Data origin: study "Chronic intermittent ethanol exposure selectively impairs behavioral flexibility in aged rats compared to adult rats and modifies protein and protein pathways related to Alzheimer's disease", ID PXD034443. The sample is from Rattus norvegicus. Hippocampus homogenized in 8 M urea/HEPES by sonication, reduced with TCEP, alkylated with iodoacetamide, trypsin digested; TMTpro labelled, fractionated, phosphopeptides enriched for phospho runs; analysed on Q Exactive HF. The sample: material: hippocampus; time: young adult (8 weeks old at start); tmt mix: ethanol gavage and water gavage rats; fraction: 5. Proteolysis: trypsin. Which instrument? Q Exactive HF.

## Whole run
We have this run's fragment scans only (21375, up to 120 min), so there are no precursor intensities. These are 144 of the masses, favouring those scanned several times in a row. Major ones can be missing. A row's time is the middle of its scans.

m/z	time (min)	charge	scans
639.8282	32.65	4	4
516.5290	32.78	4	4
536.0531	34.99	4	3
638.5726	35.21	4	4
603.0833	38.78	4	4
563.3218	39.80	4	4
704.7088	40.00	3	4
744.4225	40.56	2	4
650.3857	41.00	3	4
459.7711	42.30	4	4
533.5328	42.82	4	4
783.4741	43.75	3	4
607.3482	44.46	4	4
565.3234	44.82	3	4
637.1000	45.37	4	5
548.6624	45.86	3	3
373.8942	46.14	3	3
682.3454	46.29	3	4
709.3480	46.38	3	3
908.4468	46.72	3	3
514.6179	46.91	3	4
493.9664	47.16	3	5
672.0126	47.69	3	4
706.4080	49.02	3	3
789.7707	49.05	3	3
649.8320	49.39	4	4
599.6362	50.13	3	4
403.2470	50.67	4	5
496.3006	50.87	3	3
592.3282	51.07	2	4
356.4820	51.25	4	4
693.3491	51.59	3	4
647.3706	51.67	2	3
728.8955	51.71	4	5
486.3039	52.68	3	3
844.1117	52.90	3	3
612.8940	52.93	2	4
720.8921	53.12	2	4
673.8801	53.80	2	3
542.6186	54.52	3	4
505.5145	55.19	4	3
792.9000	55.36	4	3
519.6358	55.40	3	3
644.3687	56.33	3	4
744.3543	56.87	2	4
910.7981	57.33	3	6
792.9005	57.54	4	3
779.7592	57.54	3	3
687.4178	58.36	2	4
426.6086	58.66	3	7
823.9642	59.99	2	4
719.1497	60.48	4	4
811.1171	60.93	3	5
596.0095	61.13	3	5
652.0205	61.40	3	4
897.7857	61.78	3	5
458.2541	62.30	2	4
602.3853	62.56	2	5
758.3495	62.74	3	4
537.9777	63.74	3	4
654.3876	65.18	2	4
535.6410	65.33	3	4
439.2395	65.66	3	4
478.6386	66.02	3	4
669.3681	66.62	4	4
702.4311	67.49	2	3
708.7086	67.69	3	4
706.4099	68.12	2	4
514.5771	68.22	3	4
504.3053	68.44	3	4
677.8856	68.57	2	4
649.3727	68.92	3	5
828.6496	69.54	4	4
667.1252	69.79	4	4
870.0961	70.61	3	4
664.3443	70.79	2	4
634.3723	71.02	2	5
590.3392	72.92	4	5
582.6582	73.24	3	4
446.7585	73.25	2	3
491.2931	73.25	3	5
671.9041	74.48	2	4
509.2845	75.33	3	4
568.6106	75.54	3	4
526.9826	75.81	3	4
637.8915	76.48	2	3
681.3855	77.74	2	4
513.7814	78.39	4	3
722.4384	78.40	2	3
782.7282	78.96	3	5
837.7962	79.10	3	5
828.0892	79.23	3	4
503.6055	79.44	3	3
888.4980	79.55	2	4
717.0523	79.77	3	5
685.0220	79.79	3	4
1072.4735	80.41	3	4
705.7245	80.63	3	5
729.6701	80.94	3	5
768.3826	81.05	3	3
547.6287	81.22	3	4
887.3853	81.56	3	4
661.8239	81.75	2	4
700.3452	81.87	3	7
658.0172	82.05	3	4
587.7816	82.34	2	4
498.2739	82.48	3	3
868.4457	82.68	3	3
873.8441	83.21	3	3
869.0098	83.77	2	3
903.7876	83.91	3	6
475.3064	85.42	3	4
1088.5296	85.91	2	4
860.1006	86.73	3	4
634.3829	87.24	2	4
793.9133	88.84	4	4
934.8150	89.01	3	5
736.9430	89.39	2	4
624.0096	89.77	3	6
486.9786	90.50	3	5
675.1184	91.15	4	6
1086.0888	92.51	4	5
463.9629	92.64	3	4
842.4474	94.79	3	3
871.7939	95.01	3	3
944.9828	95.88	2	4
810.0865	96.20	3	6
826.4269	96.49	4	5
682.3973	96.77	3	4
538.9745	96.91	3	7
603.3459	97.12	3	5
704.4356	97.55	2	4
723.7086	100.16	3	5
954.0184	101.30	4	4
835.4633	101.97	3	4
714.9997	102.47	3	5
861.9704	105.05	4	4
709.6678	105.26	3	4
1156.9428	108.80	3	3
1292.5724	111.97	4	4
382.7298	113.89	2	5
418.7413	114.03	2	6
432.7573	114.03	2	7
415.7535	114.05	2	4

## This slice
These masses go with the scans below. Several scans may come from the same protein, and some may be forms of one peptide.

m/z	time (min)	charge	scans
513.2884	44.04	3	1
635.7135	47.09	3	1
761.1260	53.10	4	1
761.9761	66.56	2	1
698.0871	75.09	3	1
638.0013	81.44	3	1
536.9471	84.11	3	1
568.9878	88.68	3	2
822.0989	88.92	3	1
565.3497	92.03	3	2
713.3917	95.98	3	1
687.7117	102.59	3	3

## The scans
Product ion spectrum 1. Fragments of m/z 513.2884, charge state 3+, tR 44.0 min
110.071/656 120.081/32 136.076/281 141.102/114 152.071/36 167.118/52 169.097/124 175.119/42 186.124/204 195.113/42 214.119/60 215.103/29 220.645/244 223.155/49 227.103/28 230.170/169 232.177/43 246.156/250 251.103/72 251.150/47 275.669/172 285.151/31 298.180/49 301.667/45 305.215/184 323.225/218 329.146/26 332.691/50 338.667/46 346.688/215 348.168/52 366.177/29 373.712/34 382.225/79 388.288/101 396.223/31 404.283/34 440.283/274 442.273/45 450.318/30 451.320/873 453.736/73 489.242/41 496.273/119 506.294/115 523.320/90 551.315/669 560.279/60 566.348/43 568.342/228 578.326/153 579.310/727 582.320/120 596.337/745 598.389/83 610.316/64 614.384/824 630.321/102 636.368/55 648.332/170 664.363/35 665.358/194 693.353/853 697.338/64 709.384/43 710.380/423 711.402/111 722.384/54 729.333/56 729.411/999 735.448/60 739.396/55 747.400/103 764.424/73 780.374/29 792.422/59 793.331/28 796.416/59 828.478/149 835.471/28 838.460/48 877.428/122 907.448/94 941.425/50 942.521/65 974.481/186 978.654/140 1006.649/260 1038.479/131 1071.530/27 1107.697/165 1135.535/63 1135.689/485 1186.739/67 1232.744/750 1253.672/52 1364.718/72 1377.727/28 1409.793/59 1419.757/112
Putative peptide: (tmtpro)-QYNVDYK(tmtpro)
Confidence: 99%
Competing matches: none close
Marked peaks:
136.076  imm Y
186.124  internal-NV-CO
214.119  internal-NV
215.103  internal-VD
305.215  intact tag
329.146  internal-NVD
451.320  y1
568.342  a2
578.326  b2-H2O
579.310  b2-NH3
596.337  b2
614.384  y2
693.353  b3-NH3
710.380  b3
711.402  y3-H2O
729.411  y3
792.422  b4-NH3
828.478  y4
907.448  b5-NH3
942.521  y5

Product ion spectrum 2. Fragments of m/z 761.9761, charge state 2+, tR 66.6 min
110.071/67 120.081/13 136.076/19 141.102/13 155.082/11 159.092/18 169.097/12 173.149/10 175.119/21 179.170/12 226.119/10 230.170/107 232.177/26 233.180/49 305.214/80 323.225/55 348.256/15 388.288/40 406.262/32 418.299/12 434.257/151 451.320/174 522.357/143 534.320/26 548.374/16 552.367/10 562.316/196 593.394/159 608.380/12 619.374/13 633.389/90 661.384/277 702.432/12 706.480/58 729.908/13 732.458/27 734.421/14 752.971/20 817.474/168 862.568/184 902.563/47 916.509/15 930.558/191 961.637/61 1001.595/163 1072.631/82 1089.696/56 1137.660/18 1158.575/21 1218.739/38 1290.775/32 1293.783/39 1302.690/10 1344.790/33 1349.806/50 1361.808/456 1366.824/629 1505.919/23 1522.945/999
Putative peptide: (tmtpro)-EQVVGLAAK(tmtpro)
Confidence: 99%
Competing matches: none close
Marked peaks:
305.214  intact tag
406.262  a1
434.257  b1
451.320  y1
522.357  y2
534.320  a2
562.316  b2
593.394  y3
633.389  a3
661.384  b3
706.480  y4
752.971  p-H2O 2+
817.474  b5
862.568  y6
902.563  a6
930.558  b6
961.637  y7
1001.595  b7
1072.631  b8
1089.696  y8
1522.945  p

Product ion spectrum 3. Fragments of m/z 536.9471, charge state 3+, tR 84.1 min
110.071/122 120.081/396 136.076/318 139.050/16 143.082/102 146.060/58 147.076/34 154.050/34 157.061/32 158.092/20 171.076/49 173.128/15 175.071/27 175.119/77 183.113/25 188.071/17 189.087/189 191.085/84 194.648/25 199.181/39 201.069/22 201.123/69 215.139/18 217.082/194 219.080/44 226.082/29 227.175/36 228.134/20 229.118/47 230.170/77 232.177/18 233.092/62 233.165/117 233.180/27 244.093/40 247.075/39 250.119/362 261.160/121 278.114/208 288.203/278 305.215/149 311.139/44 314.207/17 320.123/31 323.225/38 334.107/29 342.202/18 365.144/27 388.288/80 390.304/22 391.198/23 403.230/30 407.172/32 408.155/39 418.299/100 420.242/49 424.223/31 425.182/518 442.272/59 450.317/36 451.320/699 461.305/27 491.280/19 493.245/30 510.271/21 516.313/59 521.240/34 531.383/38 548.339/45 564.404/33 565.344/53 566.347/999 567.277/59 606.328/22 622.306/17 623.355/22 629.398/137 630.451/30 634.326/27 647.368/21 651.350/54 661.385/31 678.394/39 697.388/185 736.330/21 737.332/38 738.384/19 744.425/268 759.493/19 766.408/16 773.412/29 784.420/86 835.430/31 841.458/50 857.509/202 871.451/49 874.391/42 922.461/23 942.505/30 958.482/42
Putative peptide: NYFLLSSSMDK(tmtpro)
Confidence: 99%
Competing matches: none close
Marked peaks:
120.081  imm F
136.076  imm Y
147.076  internal-SS-CO
157.061  internal-SS-H2O
173.128  internal-LS-CO
175.071  internal-SS
183.113  internal-LS-H2O
191.085  internal-SM-CO
199.181  internal-LL-CO
201.069  internal-SM-H2O
201.123  internal-LS
219.080  internal-SM
227.175  internal-LL
233.165  internal-FL-CO
247.075  internal-MD
250.119  a2
261.160  internal-FL
278.114  b2
305.215  intact tag
311.139  internal-YF
314.207  internal-LLS
334.107  internal-SMD
407.172  b3-H2O
408.155  b3-NH3
424.223  internal-YFL
425.182  b3
451.320  y1
521.240  b4-NH3
548.339  y2-H2O
566.347  y2
623.355  a5
634.326  b5-NH3
651.350  b5
697.388  y3
738.384  b6
766.408  y4-H2O
784.420  y4
871.451  y5
958.482  y6

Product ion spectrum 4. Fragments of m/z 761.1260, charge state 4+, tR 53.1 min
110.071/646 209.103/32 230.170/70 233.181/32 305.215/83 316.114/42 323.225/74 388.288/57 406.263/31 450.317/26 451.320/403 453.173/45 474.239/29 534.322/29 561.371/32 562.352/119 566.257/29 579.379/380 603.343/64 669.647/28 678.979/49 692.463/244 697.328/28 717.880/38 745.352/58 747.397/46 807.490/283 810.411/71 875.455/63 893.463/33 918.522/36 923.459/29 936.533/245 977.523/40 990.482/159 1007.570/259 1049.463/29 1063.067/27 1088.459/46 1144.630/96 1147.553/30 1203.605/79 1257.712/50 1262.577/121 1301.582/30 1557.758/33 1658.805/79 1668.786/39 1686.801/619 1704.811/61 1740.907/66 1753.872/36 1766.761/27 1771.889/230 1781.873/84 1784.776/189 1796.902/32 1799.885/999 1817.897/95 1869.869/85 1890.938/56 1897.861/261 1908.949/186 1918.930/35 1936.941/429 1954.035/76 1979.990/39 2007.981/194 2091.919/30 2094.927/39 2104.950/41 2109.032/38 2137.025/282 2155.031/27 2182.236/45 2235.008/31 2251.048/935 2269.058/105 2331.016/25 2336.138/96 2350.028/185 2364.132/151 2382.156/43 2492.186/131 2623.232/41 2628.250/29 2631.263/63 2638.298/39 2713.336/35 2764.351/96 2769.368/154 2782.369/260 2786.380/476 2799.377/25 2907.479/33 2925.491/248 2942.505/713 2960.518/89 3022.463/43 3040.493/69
Putative peptide: (tmtpro)-TQS(ph)SGQDGRPQEELHAEDLQK(tmtpro)
Confidence: 70%
Competing matches: (tmtpro)-TQSS(ph)GQDGRPQEELHAEDLQK(tmtpro) 30%
The fragments leave the site open.
Marked peaks (best match):
110.071  imm H
209.103  internal-HA
305.215  intact tag
316.114  internal-AED
406.263  b1
451.320  y1
453.173  internal-HAED
534.322  b2
561.371  y2-H2O
562.352  y2-NH3
579.379  y2
603.343  b3-H3PO4
678.979  b15 3+
692.463  y3
747.397  b5-H3PO4
807.490  y4
875.455  b6-H3PO4
918.522  y5-H2O
936.533  y5
977.523  y14 2+
990.482  b7-H3PO4
1007.570  y6
1088.459  b7
1144.630  y7
1203.605  b9-H3PO4
1257.712  y8
1301.582  b9
1557.758  b12-H3PO4
1686.801  b13-H3PO4
1740.907  y12
1766.761  b13-H2O
1784.776  b13
1799.885  b14-H3PO4
1869.869  a14
1897.861  b14
1936.941  b15-H3PO4
1954.035  y14
2007.981  b16-H3PO4
2137.025  b17-H3PO4
2235.008  b17
2350.028  b18

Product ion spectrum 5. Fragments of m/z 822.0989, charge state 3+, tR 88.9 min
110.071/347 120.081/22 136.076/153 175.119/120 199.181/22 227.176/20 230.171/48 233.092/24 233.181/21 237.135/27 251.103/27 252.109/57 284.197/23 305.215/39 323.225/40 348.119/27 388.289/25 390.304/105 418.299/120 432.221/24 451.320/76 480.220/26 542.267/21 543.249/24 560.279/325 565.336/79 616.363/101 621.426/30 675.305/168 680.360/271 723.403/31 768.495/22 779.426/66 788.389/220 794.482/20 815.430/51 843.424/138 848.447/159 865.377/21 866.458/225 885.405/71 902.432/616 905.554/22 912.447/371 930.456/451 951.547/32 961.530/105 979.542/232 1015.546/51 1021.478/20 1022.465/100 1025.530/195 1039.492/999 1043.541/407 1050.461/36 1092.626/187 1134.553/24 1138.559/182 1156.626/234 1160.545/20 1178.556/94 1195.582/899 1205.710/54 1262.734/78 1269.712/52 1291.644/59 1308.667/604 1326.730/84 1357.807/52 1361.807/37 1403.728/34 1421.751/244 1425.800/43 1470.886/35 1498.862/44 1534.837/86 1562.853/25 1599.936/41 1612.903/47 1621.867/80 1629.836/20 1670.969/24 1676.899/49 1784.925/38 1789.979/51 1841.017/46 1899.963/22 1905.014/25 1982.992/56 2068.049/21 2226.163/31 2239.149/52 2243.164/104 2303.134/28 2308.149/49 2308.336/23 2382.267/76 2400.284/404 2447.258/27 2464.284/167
Putative peptide: (tmtpro)-IM(ox)DYSLLLGVHNIDQQER
Confidence: 99%
Competing matches: none close
Marked peaks:
110.071  imm H
136.076  imm Y
175.119  y1
199.181  internal-LL-CO
227.176  internal-LL
233.092  internal-YS-H2O
237.135  internal-VH
251.103  internal-YS
252.109  internal-HN
284.197  internal-LLG
305.215  intact tag
390.304  a1
418.299  b1
432.221  y3
480.220  internal-HNID
542.267  y4-H2O
543.249  y4-NH3
560.279  y4
565.336  b2
616.363  b3-CH4SO
675.305  y5
680.360  b3
779.426  b4-CH4SO
788.389  y6
815.430  a4
843.424  b4
866.458  b5-CH4SO
885.405  y7-NH3
902.432  y7
912.447  b5-H2O
930.456  b5
979.542  b6-CH4SO
1015.546  a6
1021.478  y8-H2O
1022.465  y8-NH3
1025.530  b6-H2O
1039.492  y8
1043.541  b6
1092.626  b7-CH4SO
1138.559  y9
1156.626  b7
1178.556  y10-NH3
1195.582  y10
1205.710  b8-CH4SO
1262.734  b9-CH4SO
1269.712  b8
1291.644  y11-NH3
1308.667  y11
1326.730  b9
1361.807  b10-CH4SO
1403.728  y12-H2O
1421.751  y12
1425.800  b10
1498.862  b11-CH4SO
1534.837  y13
1562.853  b11
1612.903  b12-CH4SO
1621.867  y14
1676.899  b12
1784.925  y15
1789.979  b13
1841.017  b14-CH4SO
1899.963  y16
1905.014  b14
1982.992  y17-CH4SO
2226.163  b17-CH4SO
2464.284  p

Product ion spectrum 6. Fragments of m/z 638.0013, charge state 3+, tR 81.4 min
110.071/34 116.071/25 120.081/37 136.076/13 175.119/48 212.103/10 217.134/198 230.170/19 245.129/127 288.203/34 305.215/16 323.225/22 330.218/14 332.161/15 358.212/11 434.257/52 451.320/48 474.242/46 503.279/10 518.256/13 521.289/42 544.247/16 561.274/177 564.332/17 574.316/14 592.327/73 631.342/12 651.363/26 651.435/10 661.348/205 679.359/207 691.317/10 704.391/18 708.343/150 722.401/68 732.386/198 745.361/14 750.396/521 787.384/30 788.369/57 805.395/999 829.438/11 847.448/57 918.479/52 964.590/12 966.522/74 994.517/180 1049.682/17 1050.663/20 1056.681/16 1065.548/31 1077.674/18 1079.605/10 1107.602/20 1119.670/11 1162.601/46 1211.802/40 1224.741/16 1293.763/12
Putative peptide: (tmtpro)-ESASAPFIPFSGGGQR
Confidence: 99%
Competing matches: none close
Marked peaks:
120.081  imm F
175.119  y1
217.134  internal-PF-CO
245.129  internal-PF
305.215  intact tag
332.161  internal-PFS
358.212  internal-PFI
434.257  b1
474.242  y5
503.279  b2-H2O
521.289  b2
544.247  y6-NH3
561.274  y6
564.332  a3
574.316  b3-H2O
592.327  b3
651.363  a4
661.348  b4-H2O
679.359  b4
691.317  y7-NH3
708.343  y7
722.401  a5
732.386  b5-H2O
750.396  b5
787.384  y8-H2O
788.369  y8-NH3
805.395  y8
829.438  b6-H2O
847.448  b6
918.479  y9
966.522  a7
994.517  b7
1065.548  y10
1079.605  a8
1107.602  b8
1162.601  y11

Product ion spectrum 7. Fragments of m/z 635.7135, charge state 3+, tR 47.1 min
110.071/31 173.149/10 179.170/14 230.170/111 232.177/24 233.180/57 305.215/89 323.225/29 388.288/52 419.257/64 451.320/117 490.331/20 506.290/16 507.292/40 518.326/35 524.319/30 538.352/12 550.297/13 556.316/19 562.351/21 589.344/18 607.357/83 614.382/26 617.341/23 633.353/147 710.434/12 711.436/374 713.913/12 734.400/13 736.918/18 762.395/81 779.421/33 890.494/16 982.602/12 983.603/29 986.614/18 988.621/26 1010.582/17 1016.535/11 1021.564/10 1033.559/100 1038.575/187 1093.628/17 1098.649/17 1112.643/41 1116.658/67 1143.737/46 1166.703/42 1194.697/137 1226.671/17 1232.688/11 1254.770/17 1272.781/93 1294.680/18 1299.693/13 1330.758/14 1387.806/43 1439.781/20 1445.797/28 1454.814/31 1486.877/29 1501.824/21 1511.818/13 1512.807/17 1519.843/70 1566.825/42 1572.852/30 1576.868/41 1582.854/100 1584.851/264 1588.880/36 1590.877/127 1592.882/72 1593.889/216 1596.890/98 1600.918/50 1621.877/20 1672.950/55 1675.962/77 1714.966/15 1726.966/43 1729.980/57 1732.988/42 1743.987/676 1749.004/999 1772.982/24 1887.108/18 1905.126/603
Putative peptide: (tmtpro)-NVDEK(tmtpro)PYK(tmtpro)
Confidence: 99%
Competing matches: none close
Marked peaks:
305.215  intact tag
419.257  b1
451.320  y1
490.331  a2
518.326  b2
589.344  b5-NH3 2+
614.382  y2
633.353  b3
711.436  y3
734.400  a4
762.395  b4
1143.737  y4
1166.703  a5
1194.697  b5
1254.770  y5-H2O
1272.781  y5
1387.806  y6
1454.814  b7
1486.877  y7
1905.126  p

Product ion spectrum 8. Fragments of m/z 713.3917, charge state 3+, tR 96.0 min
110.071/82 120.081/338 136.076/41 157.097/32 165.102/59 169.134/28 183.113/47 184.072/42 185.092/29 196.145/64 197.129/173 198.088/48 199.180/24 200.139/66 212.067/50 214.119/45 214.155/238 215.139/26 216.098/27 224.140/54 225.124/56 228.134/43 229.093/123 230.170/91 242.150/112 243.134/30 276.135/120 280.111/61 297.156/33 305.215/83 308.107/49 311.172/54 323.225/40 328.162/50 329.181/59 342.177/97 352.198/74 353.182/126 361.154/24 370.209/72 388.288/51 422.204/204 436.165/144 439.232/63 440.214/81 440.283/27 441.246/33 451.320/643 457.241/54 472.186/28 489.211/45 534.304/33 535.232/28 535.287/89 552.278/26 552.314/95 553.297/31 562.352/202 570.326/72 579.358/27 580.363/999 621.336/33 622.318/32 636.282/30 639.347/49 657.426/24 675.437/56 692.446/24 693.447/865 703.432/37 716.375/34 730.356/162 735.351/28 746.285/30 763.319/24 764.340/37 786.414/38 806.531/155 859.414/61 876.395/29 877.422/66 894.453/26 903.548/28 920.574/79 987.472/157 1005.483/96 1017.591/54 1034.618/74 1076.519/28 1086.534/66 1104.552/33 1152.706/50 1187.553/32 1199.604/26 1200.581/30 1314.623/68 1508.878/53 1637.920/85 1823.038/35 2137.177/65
Putative peptide: QIQSLC(cam)FQVNNLLEK(tmtpro)
Confidence: 99%
Competing matches: none close
Marked peaks:
120.081  imm F
198.088  internal-QS-H2O
200.139  internal-QV-CO
214.119  internal-VN
214.155  a2
215.139  internal-LE-CO
216.098  internal-QS
224.140  b2-H2O
225.124  b2-NH3
228.134  internal-QV
229.093  internal-NN
242.150  b2
243.134  internal-LE
276.135  internal-FQ
280.111  internal-C(cam)F-CO
305.215  intact tag
308.107  internal-C(cam)F
311.172  internal-IQS-H2O
328.162  internal-VNN
329.181  internal-IQS
342.177  internal-QVN
352.198  b3-H2O
353.182  b3-NH3
361.154  internal-SLC(cam)
370.209  b3
436.165  internal-C(cam)FQ
439.232  b4-H2O
440.214  b4-NH3
441.246  internal-VNNL
451.320  y1
457.241  b4
489.211  internal-QSLC(cam)
535.232  internal-C(cam)FQV
552.314  b5-H2O
553.297  b5-NH3
562.352  y2-H2O
570.326  b5
580.363  y2
675.437  y3-H2O
693.447  y3
730.356  b6
806.531  y4
859.414  b7-H2O
877.422  b7
903.548  y5-NH3
920.574  y5
987.472  b8-H2O
1005.483  b8
1017.591  y6-NH3
1034.618  y6
1086.534  b9-H2O
1104.552  b9
1200.581  b10-H2O
1314.623  b11-H2O

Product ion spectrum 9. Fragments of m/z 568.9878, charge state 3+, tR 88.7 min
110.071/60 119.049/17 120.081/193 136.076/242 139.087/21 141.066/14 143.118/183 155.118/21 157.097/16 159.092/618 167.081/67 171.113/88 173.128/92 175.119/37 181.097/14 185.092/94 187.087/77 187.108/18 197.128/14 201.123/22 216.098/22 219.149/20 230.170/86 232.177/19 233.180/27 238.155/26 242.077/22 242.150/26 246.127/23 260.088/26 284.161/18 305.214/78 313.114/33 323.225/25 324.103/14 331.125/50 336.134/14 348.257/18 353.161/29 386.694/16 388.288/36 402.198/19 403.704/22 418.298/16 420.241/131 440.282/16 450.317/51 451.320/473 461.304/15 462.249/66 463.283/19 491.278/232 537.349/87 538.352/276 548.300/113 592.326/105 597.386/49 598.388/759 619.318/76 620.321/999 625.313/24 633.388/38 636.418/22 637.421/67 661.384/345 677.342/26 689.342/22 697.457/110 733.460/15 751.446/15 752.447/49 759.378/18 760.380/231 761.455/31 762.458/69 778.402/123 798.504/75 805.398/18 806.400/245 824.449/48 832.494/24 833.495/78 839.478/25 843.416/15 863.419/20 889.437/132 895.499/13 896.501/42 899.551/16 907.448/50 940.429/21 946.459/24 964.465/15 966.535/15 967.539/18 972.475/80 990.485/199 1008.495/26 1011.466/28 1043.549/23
Putative peptide: (tmtpro)-DAEWTTVFK(tmtpro)
Confidence: 99%
Competing matches: none close
Marked peaks:
120.081  imm F
159.092  imm W
173.128  internal-TV-CO
201.123  internal-TV
305.214  intact tag
420.241  b1
451.320  y1
463.283  a2
491.278  b2
592.326  a3
598.388  y2
620.321  b3
697.457  y3
778.402  a4
798.504  y4
806.400  b4
889.437  b5-H2O
899.551  y5
907.448  b5
990.485  b6-H2O
1008.495  b6

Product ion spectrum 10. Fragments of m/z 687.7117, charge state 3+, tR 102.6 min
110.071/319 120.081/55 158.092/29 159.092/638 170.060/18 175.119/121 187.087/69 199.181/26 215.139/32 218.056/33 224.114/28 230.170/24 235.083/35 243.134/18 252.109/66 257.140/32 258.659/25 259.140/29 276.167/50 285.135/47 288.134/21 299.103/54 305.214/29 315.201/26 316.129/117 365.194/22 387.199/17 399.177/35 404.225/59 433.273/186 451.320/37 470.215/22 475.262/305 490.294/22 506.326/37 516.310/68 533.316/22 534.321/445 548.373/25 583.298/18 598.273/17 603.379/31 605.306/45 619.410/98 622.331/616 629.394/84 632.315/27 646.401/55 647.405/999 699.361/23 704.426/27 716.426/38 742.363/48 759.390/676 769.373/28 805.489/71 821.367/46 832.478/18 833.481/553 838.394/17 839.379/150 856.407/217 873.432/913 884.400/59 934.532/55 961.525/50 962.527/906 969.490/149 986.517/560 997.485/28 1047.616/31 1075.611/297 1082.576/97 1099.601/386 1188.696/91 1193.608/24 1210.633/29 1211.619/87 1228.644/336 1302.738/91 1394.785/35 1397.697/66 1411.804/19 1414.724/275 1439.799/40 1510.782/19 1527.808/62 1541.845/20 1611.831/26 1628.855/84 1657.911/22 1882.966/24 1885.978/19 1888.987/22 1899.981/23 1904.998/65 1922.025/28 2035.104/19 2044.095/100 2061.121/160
Putative peptide: (tmtpro)-QTLWELLNHFAQTR
Confidence: 99%
Competing matches: none close
Marked peaks:
110.071  imm H
120.081  imm F
158.092  y1-NH3
159.092  imm W
175.119  y1
215.139  internal-TL
224.114  internal-NH-CO
243.134  internal-EL
252.109  internal-NH
257.140  internal-HF-CO
259.140  y2-NH3
276.167  y2
285.135  internal-HF
288.134  internal-WE-CO
305.214  intact tag
316.129  internal-WE
365.194  internal-LNH
387.199  y3-NH3
399.177  internal-NHF
404.225  y3
433.273  b1
470.215  internal-NHFA
475.262  y4
506.326  a2
516.310  b2-H2O
534.321  b2
605.306  y5-NH3
619.410  a3
622.331  y5
629.394  b3-H2O
647.405  b3
742.363  y6-NH3
759.390  y6
805.489  a4
833.481  b4
856.407  y7-NH3
873.432  y7
934.532  a5
962.527  b5
969.490  y8-NH3
986.517  y8
1047.616  a6
1075.611  b6
1082.576  y9-NH3
1099.601  y9
1188.696  b7
1210.633  y10-H2O
1211.619  y10-NH3
1228.644  y10
1302.738  b8
1397.697  y11-NH3
1411.804  a9
1414.724  y11
1439.799  b9
1510.782  y12-NH3
1527.808  y12
1611.831  y13-NH3
1628.855  y13
1657.911  b11
2061.121  p

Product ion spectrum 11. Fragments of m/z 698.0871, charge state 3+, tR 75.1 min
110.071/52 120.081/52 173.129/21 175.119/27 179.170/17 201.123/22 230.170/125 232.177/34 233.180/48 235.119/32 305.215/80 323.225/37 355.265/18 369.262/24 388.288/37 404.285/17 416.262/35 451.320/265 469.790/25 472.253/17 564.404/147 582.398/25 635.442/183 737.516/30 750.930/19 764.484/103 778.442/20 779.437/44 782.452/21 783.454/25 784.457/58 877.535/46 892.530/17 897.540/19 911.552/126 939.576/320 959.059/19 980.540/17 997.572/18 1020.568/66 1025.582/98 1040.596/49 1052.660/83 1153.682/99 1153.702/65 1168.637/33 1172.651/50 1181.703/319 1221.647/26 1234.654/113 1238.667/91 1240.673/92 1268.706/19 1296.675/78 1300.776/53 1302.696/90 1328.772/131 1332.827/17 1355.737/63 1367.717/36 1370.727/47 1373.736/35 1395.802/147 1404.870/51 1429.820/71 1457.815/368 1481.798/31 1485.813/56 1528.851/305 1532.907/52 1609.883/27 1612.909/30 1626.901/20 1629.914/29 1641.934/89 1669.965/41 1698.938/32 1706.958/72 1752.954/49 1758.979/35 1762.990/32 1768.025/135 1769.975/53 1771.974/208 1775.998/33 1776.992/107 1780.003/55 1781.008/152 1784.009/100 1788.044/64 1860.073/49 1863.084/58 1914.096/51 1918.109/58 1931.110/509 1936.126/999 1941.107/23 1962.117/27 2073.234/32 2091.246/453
Putative peptide: (tmtpro)-K(tmtpro)SDLEFEALK(tmtpro)
Confidence: 99%
Competing matches: none close
Marked peaks:
120.081  imm F
305.215  intact tag
369.262  b1 2+
451.320  y1
564.404  y2
635.442  y3
737.516  b1
764.484  y4
911.552  y5
939.576  b3
1040.596  y6
1052.660  b4
1153.682  y7
1153.702  a5
1181.703  b5
1268.706  y8
1300.776  a6
1328.772  b6
1355.737  y9
1429.820  a7
1457.815  b7
1528.851  b8
1641.934  b9

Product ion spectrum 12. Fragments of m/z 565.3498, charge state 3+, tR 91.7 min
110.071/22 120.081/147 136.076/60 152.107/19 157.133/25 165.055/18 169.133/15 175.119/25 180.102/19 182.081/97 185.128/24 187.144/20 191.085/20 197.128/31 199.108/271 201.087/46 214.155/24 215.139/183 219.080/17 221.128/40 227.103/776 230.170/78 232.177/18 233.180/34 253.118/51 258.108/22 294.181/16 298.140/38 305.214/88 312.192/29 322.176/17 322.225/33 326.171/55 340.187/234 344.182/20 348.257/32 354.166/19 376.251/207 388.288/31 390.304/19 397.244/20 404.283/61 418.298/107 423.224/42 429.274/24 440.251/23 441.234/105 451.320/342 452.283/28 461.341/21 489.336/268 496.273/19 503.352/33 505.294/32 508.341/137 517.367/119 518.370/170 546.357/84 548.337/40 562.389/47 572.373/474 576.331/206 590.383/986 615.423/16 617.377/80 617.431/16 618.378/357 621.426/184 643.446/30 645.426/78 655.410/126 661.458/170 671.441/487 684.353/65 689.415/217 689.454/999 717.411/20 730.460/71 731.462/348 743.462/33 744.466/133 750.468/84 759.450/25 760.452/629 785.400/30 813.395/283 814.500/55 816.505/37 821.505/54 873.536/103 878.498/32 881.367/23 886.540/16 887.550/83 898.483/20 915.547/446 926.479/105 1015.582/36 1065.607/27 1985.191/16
Putative peptide: (tmtpro)-EAALALAEGLK(tmtpro)
Confidence: 90%
Competing matches: (tmtpro)-AEALALAEGLK(tmtpro) 5%
Two adjacent residues could be the other way round.
Marked peaks (best match):
305.214  intact tag
451.320  y1
505.294  b2
548.337  a3
576.331  b3
621.426  y3
689.415  b4
750.468  y4
760.452  b5
821.505  y5
873.536  b6

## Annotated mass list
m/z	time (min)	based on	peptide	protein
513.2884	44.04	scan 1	(tmtpro)-QYNVDYK(tmtpro)	Cops4
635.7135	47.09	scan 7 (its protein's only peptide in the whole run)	(tmtpro)-NVDEK(tmtpro)PYK(tmtpro)	Znf22 (rests on one peptide)
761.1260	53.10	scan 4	(tmtpro)-TQS(ph)SGQDGRPQEELHAEDLQK(tmtpro) (site uncertain)	Pip5k1c
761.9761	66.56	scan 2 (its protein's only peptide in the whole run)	(tmtpro)-EQVVGLAAK(tmtpro)	Hspa14 (rests on one peptide)
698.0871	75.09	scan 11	(tmtpro)-K(tmtpro)SDLEFEALK(tmtpro)	Wdr44
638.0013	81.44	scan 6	(tmtpro)-ESASAPFIPFSGGGQR	Aspscr1
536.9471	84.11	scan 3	NYFLLSSSMDK(tmtpro)	Wdr44
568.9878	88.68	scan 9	(tmtpro)-DAEWTTVFK(tmtpro)	RCG36779 (A6JSG8)
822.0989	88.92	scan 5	(tmtpro)-IM(ox)DYSLLLGVHNIDQQER	Pip5k1c
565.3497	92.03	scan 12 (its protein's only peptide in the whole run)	(tmtpro)-EAALALAEGLK(tmtpro)	Dohh (rests on one peptide)
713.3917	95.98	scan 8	QIQSLC(cam)FQVNNLLEK(tmtpro)	Cops4
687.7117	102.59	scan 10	(tmtpro)-QTLWELLNHFAQTR	Aspscr1

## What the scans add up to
- Scans 1 and 8: 2 peptides of COP9 signalosome complex subunit 4 (Cops4, Q68FS2). These scans cover residues 138-144 and 373-387 of its 406 residues.
- Scans 3 and 11: 2 peptides of WD repeat-containing protein 44 (Wdr44, Q9R037). These scans cover residues 253-262 and 613-623 of its 908 residues.
- Scans 4 and 5: 2 peptides of Phosphatidylinositol 4-phosphate 5-kinase type-1 gamma (Pip5k1c, Q5I6B8). These scans cover residues 314-331 and 552-572 of its 688 residues.
- Scans 6 and 10: 2 peptides of Tether containing UBX domain for GLUT4 (Aspscr1, A6HLH6). These scans cover residues 112-125 and 252-267 of its 575 residues.